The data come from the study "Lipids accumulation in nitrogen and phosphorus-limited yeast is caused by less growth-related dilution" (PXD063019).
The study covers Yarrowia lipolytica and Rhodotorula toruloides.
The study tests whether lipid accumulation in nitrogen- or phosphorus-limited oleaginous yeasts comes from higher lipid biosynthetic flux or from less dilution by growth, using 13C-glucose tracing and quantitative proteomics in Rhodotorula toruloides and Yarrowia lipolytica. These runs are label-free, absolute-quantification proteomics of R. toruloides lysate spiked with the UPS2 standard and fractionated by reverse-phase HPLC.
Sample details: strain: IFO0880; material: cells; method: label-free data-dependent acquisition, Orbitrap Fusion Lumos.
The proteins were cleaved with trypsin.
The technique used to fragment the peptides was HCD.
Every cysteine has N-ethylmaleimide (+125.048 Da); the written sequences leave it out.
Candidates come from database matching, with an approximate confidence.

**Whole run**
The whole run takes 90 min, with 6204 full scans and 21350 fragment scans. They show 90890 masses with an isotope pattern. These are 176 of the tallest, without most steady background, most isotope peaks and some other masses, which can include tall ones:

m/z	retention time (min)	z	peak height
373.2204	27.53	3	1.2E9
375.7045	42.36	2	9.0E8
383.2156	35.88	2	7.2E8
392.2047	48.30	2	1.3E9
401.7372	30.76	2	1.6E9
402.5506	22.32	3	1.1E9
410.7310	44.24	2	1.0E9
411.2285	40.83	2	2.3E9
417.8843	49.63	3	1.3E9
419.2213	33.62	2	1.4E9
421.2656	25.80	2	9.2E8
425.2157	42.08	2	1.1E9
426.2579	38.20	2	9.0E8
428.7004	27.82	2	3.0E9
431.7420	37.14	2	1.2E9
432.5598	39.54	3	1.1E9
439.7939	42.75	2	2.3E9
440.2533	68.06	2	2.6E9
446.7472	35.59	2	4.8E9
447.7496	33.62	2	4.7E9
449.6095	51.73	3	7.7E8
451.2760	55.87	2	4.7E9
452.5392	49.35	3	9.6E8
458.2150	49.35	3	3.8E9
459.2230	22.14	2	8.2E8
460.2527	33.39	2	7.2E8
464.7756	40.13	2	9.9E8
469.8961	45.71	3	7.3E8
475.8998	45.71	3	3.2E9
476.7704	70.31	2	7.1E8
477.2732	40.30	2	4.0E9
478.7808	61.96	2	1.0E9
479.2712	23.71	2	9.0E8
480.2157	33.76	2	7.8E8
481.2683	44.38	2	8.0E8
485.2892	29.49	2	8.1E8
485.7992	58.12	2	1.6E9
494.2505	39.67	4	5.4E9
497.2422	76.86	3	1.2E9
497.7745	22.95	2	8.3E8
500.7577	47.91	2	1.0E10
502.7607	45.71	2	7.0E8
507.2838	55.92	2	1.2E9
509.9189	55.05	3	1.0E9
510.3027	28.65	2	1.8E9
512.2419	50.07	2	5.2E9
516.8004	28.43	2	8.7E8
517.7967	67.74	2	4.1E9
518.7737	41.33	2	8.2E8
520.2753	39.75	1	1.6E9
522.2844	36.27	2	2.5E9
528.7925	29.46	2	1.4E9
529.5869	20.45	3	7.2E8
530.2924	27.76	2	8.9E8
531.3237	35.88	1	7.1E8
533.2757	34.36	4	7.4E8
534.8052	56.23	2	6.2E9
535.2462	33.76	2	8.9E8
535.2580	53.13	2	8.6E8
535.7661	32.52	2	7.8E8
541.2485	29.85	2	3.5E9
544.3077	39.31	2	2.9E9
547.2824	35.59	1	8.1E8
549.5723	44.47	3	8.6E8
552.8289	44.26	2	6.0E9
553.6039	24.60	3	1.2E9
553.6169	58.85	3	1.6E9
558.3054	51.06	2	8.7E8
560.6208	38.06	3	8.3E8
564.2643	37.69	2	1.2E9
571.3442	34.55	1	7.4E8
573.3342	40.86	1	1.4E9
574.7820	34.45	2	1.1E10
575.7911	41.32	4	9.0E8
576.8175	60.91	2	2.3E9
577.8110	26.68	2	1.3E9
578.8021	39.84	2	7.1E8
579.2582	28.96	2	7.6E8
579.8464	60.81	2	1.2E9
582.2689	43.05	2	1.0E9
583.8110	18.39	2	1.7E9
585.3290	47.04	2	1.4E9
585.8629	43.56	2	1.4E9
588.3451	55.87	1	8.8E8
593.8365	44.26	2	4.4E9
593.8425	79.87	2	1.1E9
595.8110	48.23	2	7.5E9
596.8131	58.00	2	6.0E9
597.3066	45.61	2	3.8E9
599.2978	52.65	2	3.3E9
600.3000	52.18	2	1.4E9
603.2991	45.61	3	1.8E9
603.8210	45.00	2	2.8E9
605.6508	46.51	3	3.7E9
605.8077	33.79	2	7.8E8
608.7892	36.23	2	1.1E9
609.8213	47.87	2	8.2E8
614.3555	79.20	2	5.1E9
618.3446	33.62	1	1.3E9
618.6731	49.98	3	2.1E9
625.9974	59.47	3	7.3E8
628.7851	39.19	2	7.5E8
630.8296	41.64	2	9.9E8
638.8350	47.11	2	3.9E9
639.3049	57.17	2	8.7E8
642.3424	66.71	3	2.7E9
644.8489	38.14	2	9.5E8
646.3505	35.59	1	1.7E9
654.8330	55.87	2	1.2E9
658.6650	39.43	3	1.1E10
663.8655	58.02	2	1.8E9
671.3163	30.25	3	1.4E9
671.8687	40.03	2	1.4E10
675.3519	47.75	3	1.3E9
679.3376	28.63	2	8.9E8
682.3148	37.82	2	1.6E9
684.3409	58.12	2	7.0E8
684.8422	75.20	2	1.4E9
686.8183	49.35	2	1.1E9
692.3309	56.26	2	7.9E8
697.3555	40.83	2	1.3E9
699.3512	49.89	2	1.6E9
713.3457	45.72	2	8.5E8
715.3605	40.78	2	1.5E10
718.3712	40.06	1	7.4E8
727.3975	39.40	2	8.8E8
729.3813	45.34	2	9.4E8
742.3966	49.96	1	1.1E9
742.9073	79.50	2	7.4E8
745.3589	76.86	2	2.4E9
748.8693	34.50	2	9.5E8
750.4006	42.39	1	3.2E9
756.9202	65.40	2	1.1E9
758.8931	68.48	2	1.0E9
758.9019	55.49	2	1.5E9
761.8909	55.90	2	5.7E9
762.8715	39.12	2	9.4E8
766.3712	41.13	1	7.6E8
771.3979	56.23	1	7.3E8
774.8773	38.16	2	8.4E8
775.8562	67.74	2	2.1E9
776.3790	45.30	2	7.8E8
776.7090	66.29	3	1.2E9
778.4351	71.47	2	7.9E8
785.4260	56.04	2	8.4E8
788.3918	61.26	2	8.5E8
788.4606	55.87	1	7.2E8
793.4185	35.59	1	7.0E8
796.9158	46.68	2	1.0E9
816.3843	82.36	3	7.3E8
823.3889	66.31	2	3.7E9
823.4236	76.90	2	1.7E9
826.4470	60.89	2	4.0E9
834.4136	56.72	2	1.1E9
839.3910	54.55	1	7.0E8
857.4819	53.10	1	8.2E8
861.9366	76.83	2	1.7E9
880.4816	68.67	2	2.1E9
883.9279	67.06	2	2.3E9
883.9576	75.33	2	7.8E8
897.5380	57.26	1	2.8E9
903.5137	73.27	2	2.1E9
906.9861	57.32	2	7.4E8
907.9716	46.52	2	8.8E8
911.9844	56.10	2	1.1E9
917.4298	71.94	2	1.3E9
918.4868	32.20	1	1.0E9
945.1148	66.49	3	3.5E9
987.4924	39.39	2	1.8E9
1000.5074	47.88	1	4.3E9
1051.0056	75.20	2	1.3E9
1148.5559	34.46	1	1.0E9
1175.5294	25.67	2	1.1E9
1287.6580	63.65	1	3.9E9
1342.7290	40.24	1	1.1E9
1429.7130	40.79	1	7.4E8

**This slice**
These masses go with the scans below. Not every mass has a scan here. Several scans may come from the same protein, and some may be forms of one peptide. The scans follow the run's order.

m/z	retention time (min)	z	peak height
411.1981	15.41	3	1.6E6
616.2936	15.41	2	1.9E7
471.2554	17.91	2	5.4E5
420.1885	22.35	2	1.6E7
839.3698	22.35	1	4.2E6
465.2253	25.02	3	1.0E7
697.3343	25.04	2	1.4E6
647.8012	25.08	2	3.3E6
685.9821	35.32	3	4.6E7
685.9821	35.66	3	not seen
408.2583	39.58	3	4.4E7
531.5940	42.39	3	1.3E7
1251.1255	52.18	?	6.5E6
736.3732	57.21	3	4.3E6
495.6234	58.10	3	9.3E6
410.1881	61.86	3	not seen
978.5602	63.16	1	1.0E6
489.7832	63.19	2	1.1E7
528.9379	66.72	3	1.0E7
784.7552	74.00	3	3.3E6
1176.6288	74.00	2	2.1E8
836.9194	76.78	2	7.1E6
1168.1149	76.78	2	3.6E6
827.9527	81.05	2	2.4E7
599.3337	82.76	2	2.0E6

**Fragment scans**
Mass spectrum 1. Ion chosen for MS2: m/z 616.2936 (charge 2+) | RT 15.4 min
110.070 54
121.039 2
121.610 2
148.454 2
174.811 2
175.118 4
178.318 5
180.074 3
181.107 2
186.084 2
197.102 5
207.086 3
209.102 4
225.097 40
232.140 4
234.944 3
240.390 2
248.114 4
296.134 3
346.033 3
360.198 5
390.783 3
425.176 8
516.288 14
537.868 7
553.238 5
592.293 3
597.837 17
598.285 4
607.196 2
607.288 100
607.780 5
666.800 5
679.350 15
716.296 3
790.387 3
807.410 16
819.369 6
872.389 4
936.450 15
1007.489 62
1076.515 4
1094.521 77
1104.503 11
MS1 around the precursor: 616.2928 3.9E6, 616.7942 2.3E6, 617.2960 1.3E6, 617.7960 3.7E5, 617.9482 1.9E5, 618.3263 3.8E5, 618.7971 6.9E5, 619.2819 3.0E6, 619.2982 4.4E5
Interpreted peaks:
mz,ion
607.288,parent-H2O++
1094.521,y10
1007.489,y9
110.070,imm. H
225.097,b2
807.410,y7
679.350,y6
936.450,y8
516.288,y5
425.176,b4
197.102,a2
360.198,y3
607.780,parent-NH3++
553.238,b5
175.118,y1
872.389,b8
1076.515,y10-H2O
232.140,y2
790.387,y7-NH3
296.134,b3
207.086,b2-H2O
716.296,b6
Best candidate: HSAEQYGVQGR
Confidence: 0.99
Alternatives: none

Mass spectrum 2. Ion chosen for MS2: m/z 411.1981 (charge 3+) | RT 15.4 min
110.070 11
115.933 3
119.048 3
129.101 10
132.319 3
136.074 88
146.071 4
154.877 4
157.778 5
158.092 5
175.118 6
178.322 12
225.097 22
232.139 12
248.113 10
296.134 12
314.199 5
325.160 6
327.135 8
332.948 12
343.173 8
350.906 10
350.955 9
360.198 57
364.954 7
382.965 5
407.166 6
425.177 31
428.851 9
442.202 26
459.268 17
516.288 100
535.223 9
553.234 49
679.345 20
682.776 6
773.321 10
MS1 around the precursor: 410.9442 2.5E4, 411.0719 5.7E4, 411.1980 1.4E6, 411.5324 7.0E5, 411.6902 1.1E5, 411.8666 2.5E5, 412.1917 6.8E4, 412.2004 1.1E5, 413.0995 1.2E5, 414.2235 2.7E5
Same neutral mass as scan 1, at another charge and at about the same time. Shared peaks include that scan's b3, b4, b5, y1, y2, y3, y5 and y6.
Interpreted peaks:
mz,ion
516.288,y5
136.074,imm. Y
360.198,y3
553.234,b5
425.177,b4
225.097,b2
679.345,y6
459.268,y4
232.139,y2
296.134,b3
110.070,imm. H
773.321,b7
535.223,b5-H2O
343.173,y3-NH3
175.118,y1
407.166,b4-H2O
158.092,y1-NH3
Best candidate: HSAEQYGVQGR
Confidence: 0.99
Alternatives: none

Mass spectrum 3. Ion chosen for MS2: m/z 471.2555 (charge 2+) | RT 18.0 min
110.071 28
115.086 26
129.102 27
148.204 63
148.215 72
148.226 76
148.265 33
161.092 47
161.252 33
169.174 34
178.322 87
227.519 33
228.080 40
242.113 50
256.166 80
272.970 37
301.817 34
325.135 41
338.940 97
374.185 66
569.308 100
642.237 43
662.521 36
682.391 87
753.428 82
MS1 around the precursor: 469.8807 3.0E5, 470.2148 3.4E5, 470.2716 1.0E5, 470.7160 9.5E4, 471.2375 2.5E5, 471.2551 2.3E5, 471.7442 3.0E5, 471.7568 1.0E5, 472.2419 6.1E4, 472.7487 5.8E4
Interpreted peaks:
mz,ion
569.308,y5
682.391,y6
753.428,y7
242.113,b3-H2O
161.092,a2
110.071,imm. H
129.102,y1-H2O
Best candidate: TSAILHDGK
Confidence: 0.90
Alternatives: none

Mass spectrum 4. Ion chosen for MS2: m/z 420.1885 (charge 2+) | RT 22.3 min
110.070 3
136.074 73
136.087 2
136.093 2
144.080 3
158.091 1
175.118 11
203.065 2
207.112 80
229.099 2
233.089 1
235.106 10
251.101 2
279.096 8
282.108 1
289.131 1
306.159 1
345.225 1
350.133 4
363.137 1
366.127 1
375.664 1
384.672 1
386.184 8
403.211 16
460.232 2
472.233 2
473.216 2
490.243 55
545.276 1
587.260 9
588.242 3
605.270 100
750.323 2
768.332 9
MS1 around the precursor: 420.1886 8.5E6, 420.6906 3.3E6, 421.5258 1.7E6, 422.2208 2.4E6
Interpreted peaks:
mz,ion
605.270,y5
207.112,a2
136.074,imm. Y
490.243,y4
403.211,y3
175.118,y1
235.106,b2
587.260,y5-H2O
768.332,y6
386.184,y3-NH3
279.096,internal YD
350.133,b3
588.242,y5-NH3
251.101,internal YD-CO
473.216,y4-NH3
750.323,y6-H2O
203.065,internal DS
229.099,internal PM
472.233,y4-H2O
158.091,y1-NH3
375.664,y6-H2O++
306.159,y2
289.131,y2-NH3
366.127,internal YDS
384.672,y6++
Best candidate: AYDSPMR
Confidence: 0.99
Alternatives: none

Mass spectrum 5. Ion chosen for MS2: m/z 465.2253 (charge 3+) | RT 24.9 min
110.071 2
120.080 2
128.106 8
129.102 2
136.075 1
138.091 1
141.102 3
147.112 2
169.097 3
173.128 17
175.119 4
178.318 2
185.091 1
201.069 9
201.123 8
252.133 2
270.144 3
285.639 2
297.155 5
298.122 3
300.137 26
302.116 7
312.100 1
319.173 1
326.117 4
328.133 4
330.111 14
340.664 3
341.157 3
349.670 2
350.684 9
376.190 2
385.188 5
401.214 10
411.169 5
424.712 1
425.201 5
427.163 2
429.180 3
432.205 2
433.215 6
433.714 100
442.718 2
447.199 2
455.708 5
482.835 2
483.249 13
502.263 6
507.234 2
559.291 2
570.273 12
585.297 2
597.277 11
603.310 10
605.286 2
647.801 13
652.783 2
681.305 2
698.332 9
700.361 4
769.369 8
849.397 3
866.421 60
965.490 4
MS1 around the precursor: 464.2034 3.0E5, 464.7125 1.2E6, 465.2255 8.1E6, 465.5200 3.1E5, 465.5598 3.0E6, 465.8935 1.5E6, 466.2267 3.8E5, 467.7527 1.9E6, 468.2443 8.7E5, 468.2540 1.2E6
Interpreted peaks:
mz,ion
433.714,y8++
866.421,y8
300.137,internal CV-CO
173.128,a2
330.111,internal TC
483.249,y9++
647.801,y11++
570.273,y5
597.277,y10++
698.332,y6
769.369,y7
201.123,b2
302.116,internal TC-CO
433.215,y4
411.169,b3-H2O
385.188,y7++
425.201,y8-NH3++
297.155,internal PAQ
965.490,y9
175.119,y1
328.133,internal CV
340.664,y6-H2O++
169.097,internal PA
341.157,y6-NH3++
429.180,b3
141.102,internal PA-CO
849.397,y8-NH3
110.071,imm. H
432.205,y11+++
285.639,y5++
681.305,y6-NH3
349.670,y6++
319.173,y3
312.100,internal TC-H2O
424.712,y8-H2O++
Best candidate: VTCVPAQHNSGR
Confidence: 0.99
Alternatives: none

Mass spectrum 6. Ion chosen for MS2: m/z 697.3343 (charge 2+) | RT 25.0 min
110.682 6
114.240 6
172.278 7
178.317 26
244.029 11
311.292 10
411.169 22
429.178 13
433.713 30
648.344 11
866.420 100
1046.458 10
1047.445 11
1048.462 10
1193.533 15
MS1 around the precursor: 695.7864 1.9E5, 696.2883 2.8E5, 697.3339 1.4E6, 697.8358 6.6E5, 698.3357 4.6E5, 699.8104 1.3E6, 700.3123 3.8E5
The same neutral mass as scan 5, at another charge and at about the same time. The peaks in common include that scan's b3, y8 and y8++.
Interpreted peaks:
mz,ion
866.420,y8
433.713,y8++
411.169,b3-H2O
1193.533,y10
429.178,b3
Best candidate: VTCVPAQHNSGR
Confidence: 0.90
Alternatives: none

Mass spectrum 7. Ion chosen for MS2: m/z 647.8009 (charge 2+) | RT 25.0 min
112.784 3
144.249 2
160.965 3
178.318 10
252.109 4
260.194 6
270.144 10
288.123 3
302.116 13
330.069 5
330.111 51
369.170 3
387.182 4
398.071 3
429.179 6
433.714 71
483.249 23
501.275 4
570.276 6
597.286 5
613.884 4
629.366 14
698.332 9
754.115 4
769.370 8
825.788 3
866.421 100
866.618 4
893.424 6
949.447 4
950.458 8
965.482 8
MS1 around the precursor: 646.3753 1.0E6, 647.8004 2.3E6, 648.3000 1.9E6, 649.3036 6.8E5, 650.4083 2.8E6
Compared with scan 6, this peptide measures about 99.07 Da lighter. The peaks in common include that scan's y8 and y8++. Moved by the same mass: scan 6's b3 to 330.111 (b2 here).
Interpreted peaks:
mz,ion
866.421,y8
433.714,y8++
330.111,b2
483.249,y9++
302.116,a2
698.332,y6
965.482,y9
769.370,y7
570.276,y5
429.179,b3
252.109,internal HN
Best candidate: TCVPAQHNSGR
Confidence: 0.99
Alternatives: none

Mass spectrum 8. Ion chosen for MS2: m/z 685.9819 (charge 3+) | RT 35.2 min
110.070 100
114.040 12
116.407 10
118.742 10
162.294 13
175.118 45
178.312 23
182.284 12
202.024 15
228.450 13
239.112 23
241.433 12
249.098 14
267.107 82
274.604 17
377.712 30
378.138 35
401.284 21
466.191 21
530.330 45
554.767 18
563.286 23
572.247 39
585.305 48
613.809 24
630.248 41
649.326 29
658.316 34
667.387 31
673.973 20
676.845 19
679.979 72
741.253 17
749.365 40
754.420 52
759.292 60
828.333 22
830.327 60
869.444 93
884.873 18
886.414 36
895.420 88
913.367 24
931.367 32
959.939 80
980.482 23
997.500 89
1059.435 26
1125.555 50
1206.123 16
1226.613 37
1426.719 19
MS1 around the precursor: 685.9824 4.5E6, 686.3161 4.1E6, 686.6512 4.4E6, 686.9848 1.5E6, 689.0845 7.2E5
Interpreted peaks:
mz,ion
110.070,imm. H
869.444,y7
997.500,y8
895.420,y15++
267.107,b2
959.939,y16++
679.979,parent-H2O+++
759.292,b6
830.327,b7
754.420,y6
1125.555,y9
530.330,y4
175.118,y1
630.248,b5
749.365,y13++
1226.613,y10
886.414,y15-H2O++
378.138,b3-H2O
931.367,b8
667.387,y5
377.712,y6++
649.326,y11++
1059.435,b9
613.809,y10++
913.367,b8-H2O
563.286,y9++
980.482,y8-NH3
239.112,a2
828.333,b14++
466.191,b8++
401.284,y3
884.873,b15++
554.767,y9-NH3++
249.098,b2-H2O
Best candidate: HEEYAEATQQDSHELLR
Confidence: 0.99
Alternatives: none

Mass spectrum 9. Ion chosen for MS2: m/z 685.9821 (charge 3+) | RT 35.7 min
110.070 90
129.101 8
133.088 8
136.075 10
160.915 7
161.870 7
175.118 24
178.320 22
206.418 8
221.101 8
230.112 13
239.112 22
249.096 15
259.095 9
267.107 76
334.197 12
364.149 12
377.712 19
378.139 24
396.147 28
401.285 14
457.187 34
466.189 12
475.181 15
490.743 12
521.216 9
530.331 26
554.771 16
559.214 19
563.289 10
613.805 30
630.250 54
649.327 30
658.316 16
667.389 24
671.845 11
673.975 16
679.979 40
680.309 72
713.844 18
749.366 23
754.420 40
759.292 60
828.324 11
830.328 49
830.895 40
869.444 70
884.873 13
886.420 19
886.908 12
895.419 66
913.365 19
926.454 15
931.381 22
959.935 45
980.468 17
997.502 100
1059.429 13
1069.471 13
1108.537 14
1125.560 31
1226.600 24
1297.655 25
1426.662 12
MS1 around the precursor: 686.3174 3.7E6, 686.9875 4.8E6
The same precursor as scan 8 and at about the same time. Recurring here: that scan's y9, y9++, y10, y10++, y11++, y13++, y15++ and y16++.
Interpreted peaks:
mz,ion
997.502,y8
110.070,imm. H
267.107,b2
680.309,parent-NH3+++
869.444,y7
895.419,y15++
759.292,b6
630.250,b5
830.328,b7
959.935,y16++
679.979,parent-H2O+++
830.895,y14++
754.420,y6
457.187,b8-H2O++
1125.560,y9
649.327,y11++
613.805,y10++
396.147,b3
530.331,y4
1297.655,y11
378.139,b3-H2O
667.389,y5
175.118,y1
1226.600,y10
749.366,y13++
239.112,a2
931.381,b8
886.420,y15-H2O++
559.214,b4
913.365,b8-H2O
377.712,y6++
713.844,y12++
980.468,y8-NH3
554.771,y9-NH3++
249.096,b2-H2O
1108.537,y9-NH3
401.285,y3
230.112,internal TQ
1059.429,b9
884.873,b15++
466.189,b8++
364.149,internal EYA
490.743,y8-NH3++
334.197,y5++
886.908,y15-NH3++
828.324,b14++
136.075,imm. Y
563.289,y9++
521.216,b9-H2O++
Best candidate: HEEYAEATQQDSHELLR
Confidence: 0.99
Alternatives: none

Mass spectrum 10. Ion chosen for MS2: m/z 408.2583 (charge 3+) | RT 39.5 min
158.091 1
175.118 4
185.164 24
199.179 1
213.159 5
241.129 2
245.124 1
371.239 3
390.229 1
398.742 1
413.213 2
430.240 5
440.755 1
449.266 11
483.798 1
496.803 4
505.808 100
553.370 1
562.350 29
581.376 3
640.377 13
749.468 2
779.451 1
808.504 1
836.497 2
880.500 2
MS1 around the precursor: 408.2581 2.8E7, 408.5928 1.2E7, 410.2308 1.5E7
Interpreted peaks:
mz,ion
505.808,y9++
562.350,y10++
185.164,a2
640.377,y6
449.266,y8++
430.240,y4
213.159,b2
175.118,y1
496.803,y9-H2O++
371.239,internal LTR
880.500,y8-NH3
413.213,y4-NH3
390.229,y7-NH3++
398.742,y7++
158.091,y1-NH3
245.124,y2-NH3
779.451,y7-NH3
440.755,y8-NH3++
Best candidate: VILTRPLPASR
Confidence: 0.99
Alternatives: none

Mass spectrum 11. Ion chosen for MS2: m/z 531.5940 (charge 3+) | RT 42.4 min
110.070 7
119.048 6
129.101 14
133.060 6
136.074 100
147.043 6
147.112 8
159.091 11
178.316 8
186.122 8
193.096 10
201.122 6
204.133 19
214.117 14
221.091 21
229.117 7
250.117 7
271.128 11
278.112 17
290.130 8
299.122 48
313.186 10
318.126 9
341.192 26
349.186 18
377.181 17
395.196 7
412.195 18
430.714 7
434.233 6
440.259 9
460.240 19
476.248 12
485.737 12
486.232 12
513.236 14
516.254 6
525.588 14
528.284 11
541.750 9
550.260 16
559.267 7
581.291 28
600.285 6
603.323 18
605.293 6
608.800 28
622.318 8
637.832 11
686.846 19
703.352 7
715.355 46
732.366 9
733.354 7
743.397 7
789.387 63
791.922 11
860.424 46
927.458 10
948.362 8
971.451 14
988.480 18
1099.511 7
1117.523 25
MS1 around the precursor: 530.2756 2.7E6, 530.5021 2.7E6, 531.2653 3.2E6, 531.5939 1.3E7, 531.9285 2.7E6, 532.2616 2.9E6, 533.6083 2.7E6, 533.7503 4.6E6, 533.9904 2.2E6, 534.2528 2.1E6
Interpreted peaks:
mz,ion
136.074,imm. Y
789.387,y7
860.424,y8
715.355,y14++
608.800,y11++
341.192,y3
1117.523,y10
221.091,b2
204.133,y2
686.846,y13++
349.186,a4
603.323,y5
988.480,y9
278.112,b3
377.181,b4
550.260,y10-H2O++
129.101,y1-H2O
971.451,y9-NH3
525.588,parent-H2O+++
214.117,internal GGV
486.232,y9-NH3++
485.737,y9-H2O++
476.248,b5
193.096,a2
313.186,internal GGVV
732.366,y6
440.259,y4
147.112,y1
186.122,y2-H2O
733.354,b7
110.070,imm. H
559.267,y10++
1099.511,y10-H2O
250.117,a3
229.117,internal VE
395.196,y7++
430.714,y8++
605.293,b6
600.285,y11-NH3++
201.122,internal VE-CO
Best candidate: YGGVVEQAGEYVHGK
Confidence: 0.99
Alternatives: none

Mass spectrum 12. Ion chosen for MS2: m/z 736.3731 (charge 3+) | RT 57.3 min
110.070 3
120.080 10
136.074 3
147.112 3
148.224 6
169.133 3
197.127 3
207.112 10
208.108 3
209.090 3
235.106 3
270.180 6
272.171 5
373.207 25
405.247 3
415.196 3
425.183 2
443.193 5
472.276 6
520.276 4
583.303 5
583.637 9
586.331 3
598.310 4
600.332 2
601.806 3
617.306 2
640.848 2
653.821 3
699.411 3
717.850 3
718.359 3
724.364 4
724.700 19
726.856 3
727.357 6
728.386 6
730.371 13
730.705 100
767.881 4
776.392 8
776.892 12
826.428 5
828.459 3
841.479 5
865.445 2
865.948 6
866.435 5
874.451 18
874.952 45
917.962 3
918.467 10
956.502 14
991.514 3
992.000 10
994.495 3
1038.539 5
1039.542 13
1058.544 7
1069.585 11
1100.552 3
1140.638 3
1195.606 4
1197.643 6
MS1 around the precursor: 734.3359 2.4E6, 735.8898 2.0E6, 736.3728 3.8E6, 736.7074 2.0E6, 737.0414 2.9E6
Interpreted peaks:
mz,ion
730.705,parent-NH3+++
874.451,y15++
730.371,parent-H2O+++
776.892,y13++ isotope
120.080,imm. F
207.112,internal FS-CO
776.392,y13++
1058.544,y9
865.948,y15-NH3++
727.357,y12++ isotope
443.193,b4-NH3
272.171,y2
866.435,b8-H2O
1195.606,y10
767.881,y13-NH3++
598.310,y10++
828.459,y7
208.108,b2-H2O
726.856,y12++
586.331,y5
653.821,y11-NH3++
169.133,internal PV-CO
209.090,b2-NH3
235.106,internal FS
994.495,b9-H2O
197.127,internal PV
917.962,y16++
699.411,y6
110.070,imm. H
717.850,y12-H2O++
865.445,y15-H2O++
Best candidate: QPFSPVVEQHTEELNSIPR
Confidence: 0.99
Alternatives: none

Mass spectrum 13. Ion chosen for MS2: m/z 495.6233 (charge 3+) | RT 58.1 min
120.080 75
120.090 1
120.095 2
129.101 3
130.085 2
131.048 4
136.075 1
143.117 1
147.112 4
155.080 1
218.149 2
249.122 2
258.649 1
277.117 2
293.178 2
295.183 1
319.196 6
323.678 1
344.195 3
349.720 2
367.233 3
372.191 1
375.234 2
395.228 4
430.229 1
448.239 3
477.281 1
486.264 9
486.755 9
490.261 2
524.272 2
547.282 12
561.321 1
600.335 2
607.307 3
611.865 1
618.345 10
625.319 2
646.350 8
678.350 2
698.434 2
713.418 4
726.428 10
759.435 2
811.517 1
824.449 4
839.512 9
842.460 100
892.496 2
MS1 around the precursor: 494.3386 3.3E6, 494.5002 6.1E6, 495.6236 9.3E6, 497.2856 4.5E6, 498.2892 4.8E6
Interpreted peaks:
mz,ion
547.282,y5
726.428,b6
839.512,b7
646.350,y6
375.234,y3
759.435,y7
698.434,a6
490.261,y4
811.517,a7
611.865,y11++
136.075,imm. Y
258.649,b4++
323.678,y6++
Best candidate: YVRPPIIVGDISR
Confidence: 0.90
Alternatives: none

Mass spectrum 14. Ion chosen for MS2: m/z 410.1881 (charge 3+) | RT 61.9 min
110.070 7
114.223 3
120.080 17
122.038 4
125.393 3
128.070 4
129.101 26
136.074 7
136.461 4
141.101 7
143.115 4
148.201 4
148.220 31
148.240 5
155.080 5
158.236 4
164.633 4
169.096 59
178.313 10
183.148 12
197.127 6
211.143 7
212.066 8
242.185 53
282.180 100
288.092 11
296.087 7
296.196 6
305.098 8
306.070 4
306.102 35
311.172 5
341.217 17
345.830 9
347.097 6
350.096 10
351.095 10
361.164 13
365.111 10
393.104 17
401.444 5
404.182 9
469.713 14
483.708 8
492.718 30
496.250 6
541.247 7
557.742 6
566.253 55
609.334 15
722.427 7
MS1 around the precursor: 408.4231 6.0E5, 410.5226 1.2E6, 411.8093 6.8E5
Interpreted peaks: none
Best candidate: no confident match

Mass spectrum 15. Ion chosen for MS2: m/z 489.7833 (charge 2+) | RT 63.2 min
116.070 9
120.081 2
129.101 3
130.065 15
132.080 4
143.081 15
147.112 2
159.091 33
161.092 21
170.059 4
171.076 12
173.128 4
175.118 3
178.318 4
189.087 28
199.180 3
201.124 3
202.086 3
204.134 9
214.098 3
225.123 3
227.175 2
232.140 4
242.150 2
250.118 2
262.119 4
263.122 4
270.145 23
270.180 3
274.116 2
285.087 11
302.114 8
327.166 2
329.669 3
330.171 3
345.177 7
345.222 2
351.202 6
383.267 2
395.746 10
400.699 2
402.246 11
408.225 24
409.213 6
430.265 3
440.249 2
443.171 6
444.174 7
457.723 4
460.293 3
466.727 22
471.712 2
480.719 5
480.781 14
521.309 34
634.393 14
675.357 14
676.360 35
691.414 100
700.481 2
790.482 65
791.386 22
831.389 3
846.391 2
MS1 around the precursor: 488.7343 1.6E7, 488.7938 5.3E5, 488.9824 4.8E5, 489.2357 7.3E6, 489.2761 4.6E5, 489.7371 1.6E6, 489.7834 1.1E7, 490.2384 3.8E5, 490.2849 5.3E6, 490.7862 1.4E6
Interpreted peaks:
mz,ion
691.414,y7
790.482,y8
521.309,y5
189.087,b2
408.225,y4
270.145,b3-H2O
161.092,a2
480.781,parent-H2O++
634.393,y6
171.076,b2-H2O
395.746,y8++
204.134,y2
345.177,b4
351.202,y3
173.128,internal TV-CO
262.119,internal GFG
270.180,internal VGI
201.124,internal TV
129.101,y1-H2O
199.180,internal IL-CO
120.081,imm. F
227.175,internal IL
327.166,b4-H2O
147.112,y1
440.249,b5-H2O
383.267,internal VGIL
Best candidate: STVGILGFGK
Confidence: 0.99
Alternatives: none

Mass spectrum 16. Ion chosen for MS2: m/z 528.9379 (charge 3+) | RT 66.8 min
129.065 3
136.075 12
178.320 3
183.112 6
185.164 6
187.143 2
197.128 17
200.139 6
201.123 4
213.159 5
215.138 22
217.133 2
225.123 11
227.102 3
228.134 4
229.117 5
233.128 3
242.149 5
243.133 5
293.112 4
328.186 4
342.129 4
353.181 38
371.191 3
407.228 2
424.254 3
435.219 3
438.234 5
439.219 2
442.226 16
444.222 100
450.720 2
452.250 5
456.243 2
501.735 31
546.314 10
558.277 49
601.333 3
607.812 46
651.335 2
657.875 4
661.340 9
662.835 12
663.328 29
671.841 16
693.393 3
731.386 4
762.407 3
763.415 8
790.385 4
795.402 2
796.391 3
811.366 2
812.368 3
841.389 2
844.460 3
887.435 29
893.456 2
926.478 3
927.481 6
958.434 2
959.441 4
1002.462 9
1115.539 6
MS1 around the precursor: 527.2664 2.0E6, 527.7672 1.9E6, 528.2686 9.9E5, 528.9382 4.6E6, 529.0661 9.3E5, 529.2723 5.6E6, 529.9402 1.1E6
Interpreted peaks:
mz,ion
444.222,y7++
558.277,y9++
607.812,y10++
353.181,b3-H2O
501.735,y8++
663.328,y11-NH3++
887.435,y7
215.138,a2
671.841,y11++
662.835,y11-H2O++
225.123,b2-H2O
546.314,y4
1002.462,y8
661.340,y5
200.139,internal QV-CO
185.164,internal VL-CO
1115.539,y9
213.159,internal VL
452.250,b4-H2O
229.117,internal LD
242.149,internal LQ
243.133,b2
342.129,internal DPE
328.186,internal VLD
201.123,internal LD-CO
228.134,internal QV
790.385,y6
435.219,y7-H2O++
371.191,b3
227.102,internal PE
456.243,internal QVLD
Best candidate: ELQVLDPEDWGRK
Confidence: 0.99
Alternatives: none

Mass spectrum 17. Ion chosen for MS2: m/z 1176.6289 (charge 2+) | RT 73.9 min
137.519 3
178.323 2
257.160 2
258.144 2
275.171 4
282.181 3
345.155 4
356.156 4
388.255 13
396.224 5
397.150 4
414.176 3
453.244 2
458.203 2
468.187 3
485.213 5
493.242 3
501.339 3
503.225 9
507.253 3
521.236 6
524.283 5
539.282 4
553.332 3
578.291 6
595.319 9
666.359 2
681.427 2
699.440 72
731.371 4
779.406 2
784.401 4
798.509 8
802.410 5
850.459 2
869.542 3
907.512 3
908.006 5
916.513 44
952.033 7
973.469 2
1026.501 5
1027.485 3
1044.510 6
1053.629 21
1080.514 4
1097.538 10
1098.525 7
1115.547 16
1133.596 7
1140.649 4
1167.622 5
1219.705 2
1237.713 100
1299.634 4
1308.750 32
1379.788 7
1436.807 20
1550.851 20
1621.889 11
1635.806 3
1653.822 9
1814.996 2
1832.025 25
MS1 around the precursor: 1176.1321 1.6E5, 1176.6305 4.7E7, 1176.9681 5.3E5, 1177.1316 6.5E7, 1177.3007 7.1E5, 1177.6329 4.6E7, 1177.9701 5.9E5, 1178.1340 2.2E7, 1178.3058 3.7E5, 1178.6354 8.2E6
Interpreted peaks:
mz,ion
1237.713,y12
699.440,y6
916.513,y19++
1308.750,y13
1832.025,y19
1053.629,y10
1550.851,y16
1436.807,y15
1115.547,b13
388.255,y3
1621.889,y17
1097.538,b13-H2O
1653.822,b19
503.225,b6-H2O
798.509,y7
952.033,y20++
1098.525,b13-NH3
1379.788,y14
1044.510,b12
521.236,b6
802.410,b9
908.006,y19-NH3++
524.283,internal PLANGA
1167.622,parent-H2O++
396.224,internal PLAN
1026.501,b12-H2O
275.171,y2
539.282,internal PSPSAV
345.155,b4-H2O
731.371,b8
784.401,b9-H2O
1299.634,b15
1027.485,b12-NH3
553.332,internal PTILQ
1635.806,b19-H2O
501.339,y4
907.512,y19-H2O++
282.181,internal APL
869.542,y8
493.242,a6
258.144,y2-NH3
1814.996,y19-NH3
453.244,internal PLANG
257.160,y2-H2O
1219.705,y12-H2O
973.469,b11
681.427,y6-H2O
Best candidate: GFSASAPLANGAAPSPSAVPTILQK
Confidence: 0.99
Alternatives: none

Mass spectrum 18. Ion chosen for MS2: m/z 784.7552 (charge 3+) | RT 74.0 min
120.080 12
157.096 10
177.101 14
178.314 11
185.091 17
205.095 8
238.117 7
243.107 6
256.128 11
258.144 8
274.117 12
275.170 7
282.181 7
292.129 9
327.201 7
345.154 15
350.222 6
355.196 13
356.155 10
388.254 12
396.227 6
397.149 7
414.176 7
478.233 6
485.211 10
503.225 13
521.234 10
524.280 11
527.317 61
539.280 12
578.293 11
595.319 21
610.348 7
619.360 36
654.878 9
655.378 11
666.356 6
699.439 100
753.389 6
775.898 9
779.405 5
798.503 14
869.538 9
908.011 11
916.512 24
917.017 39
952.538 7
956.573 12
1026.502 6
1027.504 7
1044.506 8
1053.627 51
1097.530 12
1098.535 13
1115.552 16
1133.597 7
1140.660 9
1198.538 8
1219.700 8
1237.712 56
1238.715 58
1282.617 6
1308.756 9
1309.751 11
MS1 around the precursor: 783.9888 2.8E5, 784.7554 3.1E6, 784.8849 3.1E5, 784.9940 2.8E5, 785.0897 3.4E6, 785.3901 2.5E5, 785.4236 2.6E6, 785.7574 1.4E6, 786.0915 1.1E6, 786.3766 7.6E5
Same neutral mass as scan 17, in a different charge state and at about the same time. The peaks in common include that scan's y3, y6, y7, y8, y10, y12, y13 and y19++.
Interpreted peaks:
mz,ion
699.439,y6
527.317,y10++
1238.715,y12 isotope
1237.712,y12
1053.627,y10
917.017,y19++ isotope
619.360,y12++
916.512,y19++
185.091,internal PS
1115.552,b13
345.154,b4-H2O
798.503,y7
177.101,a2
1098.535,b13-H2O isotope
355.196,internal PSAV
503.225,b6-H2O
1097.530,b13-H2O
388.254,y3
956.573,y9
120.080,imm. F
539.280,internal PSPSAV
274.117,b3-H2O
655.378,y13++ isotope
256.128,internal SAP
524.280,internal PLANGA
1309.751,y13 isotope
521.234,b6
157.096,internal PS-CO
1140.660,y11
292.129,b3
1308.756,y13
869.538,y8
654.878,y13++
1219.700,y12-H2O
205.095,b2
1044.506,b12
258.144,y2-NH3
238.117,internal SAP-H2O
275.170,y2
282.181,internal APL
610.348,y12-H2O++
1027.504,b12-H2O isotope
243.107,internal ANG
1026.502,b12-H2O
350.222,y6++
Best candidate: GFSASAPLANGAAPSPSAVPTILQK
Confidence: 0.99
Alternatives: none

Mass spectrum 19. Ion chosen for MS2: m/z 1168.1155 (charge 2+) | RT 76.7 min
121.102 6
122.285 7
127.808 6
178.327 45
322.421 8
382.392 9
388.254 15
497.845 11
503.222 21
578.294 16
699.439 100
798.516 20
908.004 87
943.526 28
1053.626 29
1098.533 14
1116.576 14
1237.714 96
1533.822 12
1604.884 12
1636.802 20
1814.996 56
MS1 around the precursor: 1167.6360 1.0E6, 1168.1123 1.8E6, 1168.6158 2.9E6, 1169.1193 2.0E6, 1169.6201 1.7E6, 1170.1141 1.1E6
Interpreted peaks:
mz,ion
699.439,y6
1237.714,y12
908.004,y19++
1814.996,y19
1053.626,y10
943.526,y20++
503.222,b6-H2O
798.516,y7
1636.802,b19
388.254,y3
1098.533,b13
1533.822,y16
1604.884,y17
Best candidate: GFSASAPLAN[Ammonia-loss]GAAPSPSAVPTILQK
Confidence: 0.35
Alternatives: none

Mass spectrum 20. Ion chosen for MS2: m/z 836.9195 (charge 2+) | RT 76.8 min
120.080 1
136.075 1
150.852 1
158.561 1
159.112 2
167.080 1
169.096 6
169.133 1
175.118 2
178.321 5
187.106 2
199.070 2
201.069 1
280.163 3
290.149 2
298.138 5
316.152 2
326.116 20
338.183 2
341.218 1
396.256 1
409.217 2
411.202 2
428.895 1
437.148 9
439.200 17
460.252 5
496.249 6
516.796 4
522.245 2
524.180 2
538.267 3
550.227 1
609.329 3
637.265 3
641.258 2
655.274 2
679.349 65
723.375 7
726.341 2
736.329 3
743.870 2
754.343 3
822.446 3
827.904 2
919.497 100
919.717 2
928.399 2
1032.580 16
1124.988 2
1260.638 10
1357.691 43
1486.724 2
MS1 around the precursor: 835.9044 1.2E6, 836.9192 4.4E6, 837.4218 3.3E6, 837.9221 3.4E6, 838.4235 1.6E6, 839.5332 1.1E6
Interpreted peaks:
mz,ion
919.497,y8
679.349,y11++
1357.691,y11
326.116,internal PC
439.200,internal PCL
1032.580,y9
1260.638,y10
723.375,y6
496.249,y4
169.096,b2-H2O
460.252,y8++
298.138,b3-H2O
516.796,y9++
754.343,b6
538.267,internal CLPV
609.329,y5
736.329,b6-H2O
822.446,y7
175.118,y1
641.258,b5
338.183,y2
187.106,b2
409.217,y3
316.152,b3
1486.724,y12
743.870,y12++
159.112,a2
827.904,parent-H2O++
136.075,imm. Y
Best candidate: VSEPCLPVNLSAYR
Confidence: 0.99
Alternatives: none

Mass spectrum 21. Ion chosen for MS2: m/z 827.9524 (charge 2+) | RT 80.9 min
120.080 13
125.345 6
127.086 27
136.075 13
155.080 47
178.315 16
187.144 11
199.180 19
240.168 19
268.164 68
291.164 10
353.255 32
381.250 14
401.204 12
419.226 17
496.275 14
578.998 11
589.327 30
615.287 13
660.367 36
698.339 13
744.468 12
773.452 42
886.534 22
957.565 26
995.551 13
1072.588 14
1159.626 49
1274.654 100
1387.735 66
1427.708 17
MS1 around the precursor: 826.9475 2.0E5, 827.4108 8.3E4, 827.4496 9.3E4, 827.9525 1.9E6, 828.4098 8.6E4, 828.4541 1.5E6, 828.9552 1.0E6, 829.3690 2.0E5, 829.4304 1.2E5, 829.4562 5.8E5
Interpreted peaks:
mz,ion
1274.654,y13
268.164,b3
1387.735,y14
1159.626,y12
155.080,b2
773.452,y8
660.367,y7
353.255,a4
589.327,y6
127.086,a2
957.565,y10
886.534,y9
240.168,a3
419.226,y4
381.250,b4
1072.588,y11
496.275,b5
995.551,b10
698.339,b7
291.164,y3
Best candidate: GPIIDSDALLAAVQSGK
Confidence: 0.99
Alternatives: none

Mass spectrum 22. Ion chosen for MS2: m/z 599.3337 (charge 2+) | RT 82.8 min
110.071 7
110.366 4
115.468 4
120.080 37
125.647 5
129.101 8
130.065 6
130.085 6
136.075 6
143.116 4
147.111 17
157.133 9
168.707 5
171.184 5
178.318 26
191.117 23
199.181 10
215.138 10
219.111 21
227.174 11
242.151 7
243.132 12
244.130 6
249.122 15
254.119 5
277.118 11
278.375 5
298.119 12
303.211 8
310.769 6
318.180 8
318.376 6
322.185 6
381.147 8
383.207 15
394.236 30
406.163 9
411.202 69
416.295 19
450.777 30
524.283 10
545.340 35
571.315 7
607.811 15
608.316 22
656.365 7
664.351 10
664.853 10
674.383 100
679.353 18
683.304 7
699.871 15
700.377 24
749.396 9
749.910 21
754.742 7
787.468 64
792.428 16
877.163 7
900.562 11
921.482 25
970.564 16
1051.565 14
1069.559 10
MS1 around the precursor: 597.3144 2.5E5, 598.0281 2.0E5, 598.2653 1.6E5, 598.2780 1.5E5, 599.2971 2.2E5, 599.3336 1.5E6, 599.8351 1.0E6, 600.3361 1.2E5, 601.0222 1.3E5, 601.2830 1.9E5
Interpreted peaks:
mz,ion
674.383,y5
411.202,b3
787.468,y6
545.340,y4
450.777,y7++
394.236,y6++
416.295,y3
147.111,y1
383.207,a3
1051.565,b8
298.119,b2
243.132,internal LE
900.562,y7
227.174,internal LL
524.283,b4
199.181,internal LL-CO
215.138,internal LE-CO
129.101,y1-H2O
303.211,y2
656.365,y5-H2O
130.085,y1-NH3
Best candidate: [Gln->pyro-Glu]-QWLLEELRK
Confidence: 0.99
Alternatives: none

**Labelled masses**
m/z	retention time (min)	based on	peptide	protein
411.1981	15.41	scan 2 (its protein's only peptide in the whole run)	HSAEQYGVQGR	tRNA (guanine(10)-N(2))-methyltransferase (A0A511KDN0) (rests on one peptide)
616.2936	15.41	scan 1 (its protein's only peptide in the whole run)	HSAEQYGVQGR	tRNA (guanine(10)-N(2))-methyltransferase (A0A511KDN0) (rests on one peptide)
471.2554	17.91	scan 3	TSAILHDGK	Anthranilate synthase component 2 (A0A0K3CH60)
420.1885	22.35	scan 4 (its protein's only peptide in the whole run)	AYDSPMR	General negative regulator of transcription subunit 1 (A0A2T0AC32) (rests on one peptide)
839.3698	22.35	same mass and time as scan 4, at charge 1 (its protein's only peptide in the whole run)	AYDSPMR	General negative regulator of transcription subunit 1 (A0A2T0AC32) (rests on one peptide)
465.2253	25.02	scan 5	VTCVPAQHNSGR	BY PROTMAP: gi|647397673|emb|CDR40909.1| RHTO0S05e08636g1_1 [Rhodosporidium toruloides] (A0A0K3CNC3)
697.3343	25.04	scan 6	VTCVPAQHNSGR	BY PROTMAP: gi|647397673|emb|CDR40909.1| RHTO0S05e08636g1_1 [Rhodosporidium toruloides] (A0A0K3CNC3)
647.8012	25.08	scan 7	TCVPAQHNSGR	BY PROTMAP: gi|647397673|emb|CDR40909.1| RHTO0S05e08636g1_1 [Rhodosporidium toruloides] (A0A0K3CNC3)
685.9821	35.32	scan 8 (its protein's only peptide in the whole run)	HEEYAEATQQDSHELLR	ubiquitinyl hydrolase 1 (A0A0K3C824) (rests on one peptide)
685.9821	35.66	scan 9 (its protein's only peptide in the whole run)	HEEYAEATQQDSHELLR	ubiquitinyl hydrolase 1 (A0A0K3C824) (rests on one peptide)
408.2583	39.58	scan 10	VILTRPLPASR	Glyoxylate reductase (A0A2S9ZYM4)
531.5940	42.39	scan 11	YGGVVEQAGEYVHGK	Anthranilate synthase component 2 (A0A0K3CH60)
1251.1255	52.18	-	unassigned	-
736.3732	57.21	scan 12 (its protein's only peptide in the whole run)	QPFSPVVEQHTEELNSIPR	FGENESH: predicted gene_2.432 protein (A0A0K3C9S6) (rests on one peptide)
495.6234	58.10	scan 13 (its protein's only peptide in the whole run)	YVRPPIIVGDISR	5-methyltetrahydropteroyltriglutamate--homocysteine S-methyltransferase (A0A1H6PTJ1) (rests on one peptide)
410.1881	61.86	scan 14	unassigned	-
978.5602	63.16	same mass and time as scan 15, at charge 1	STVGILGFGK	Glyoxylate reductase (A0A2S9ZYM4)
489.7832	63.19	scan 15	STVGILGFGK	Glyoxylate reductase (A0A2S9ZYM4)
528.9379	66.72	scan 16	ELQVLDPEDWGRK	BY PROTMAP: gi|647397673|emb|CDR40909.1| RHTO0S05e08636g1_1 [Rhodosporidium toruloides] (A0A0K3CNC3)
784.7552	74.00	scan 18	GFSASAPLANGAAPSPSAVPTILQK	Anthranilate synthase component 2 (A0A0K3CH60)
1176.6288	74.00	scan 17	GFSASAPLANGAAPSPSAVPTILQK	Anthranilate synthase component 2 (A0A0K3CH60)
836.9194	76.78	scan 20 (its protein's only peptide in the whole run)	VSEPCLPVNLSAYR	Peroxisomal membrane protein 4 (A0A511KFP6) (rests on one peptide)
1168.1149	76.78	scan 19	GFSASAPLAN[Ammonia-loss]GAAPSPSAVPTILQK (only a guess)	Anthranilate synthase component 2 (A0A0K3CH60), if the peptide is right
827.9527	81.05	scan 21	GPIIDSDALLAAVQSGK	Glyoxylate reductase (A0A2S9ZYM4)
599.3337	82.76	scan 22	[Gln->pyro-Glu]-QWLLEELRK	Glyoxylate reductase (A0A2S9ZYM4)

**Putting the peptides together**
- Scans 3, 11, 17 and 18: 3 peptides of Anthranilate synthase component 2 (FGENESH: predicted gene_9.261, A0A0K3CH60). These scans cover residues 127-150 and 242-266 of its 841 residues. Scan 19 may belong here too.
- Scans 5, 6, 7 and 16: 3 peptides of BY PROTMAP: gi|647397673|emb|CDR40909.1| RHTO0S05e08636g1_1 [Rhodosporidium toruloides] (FGENESH: predicted gene_12.213, A0A0K3CNC3). These scans cover residues 70-82 and 313-324 of its 768 residues.
- Scans 10, 15, 21 and 22: 4 peptides of Glyoxylate reductase (AAT19DRAFT_11036, A0A2S9ZYM4). These scans cover residues 5-15, 46-54, 162-171 and 269-285 of its 354 residues.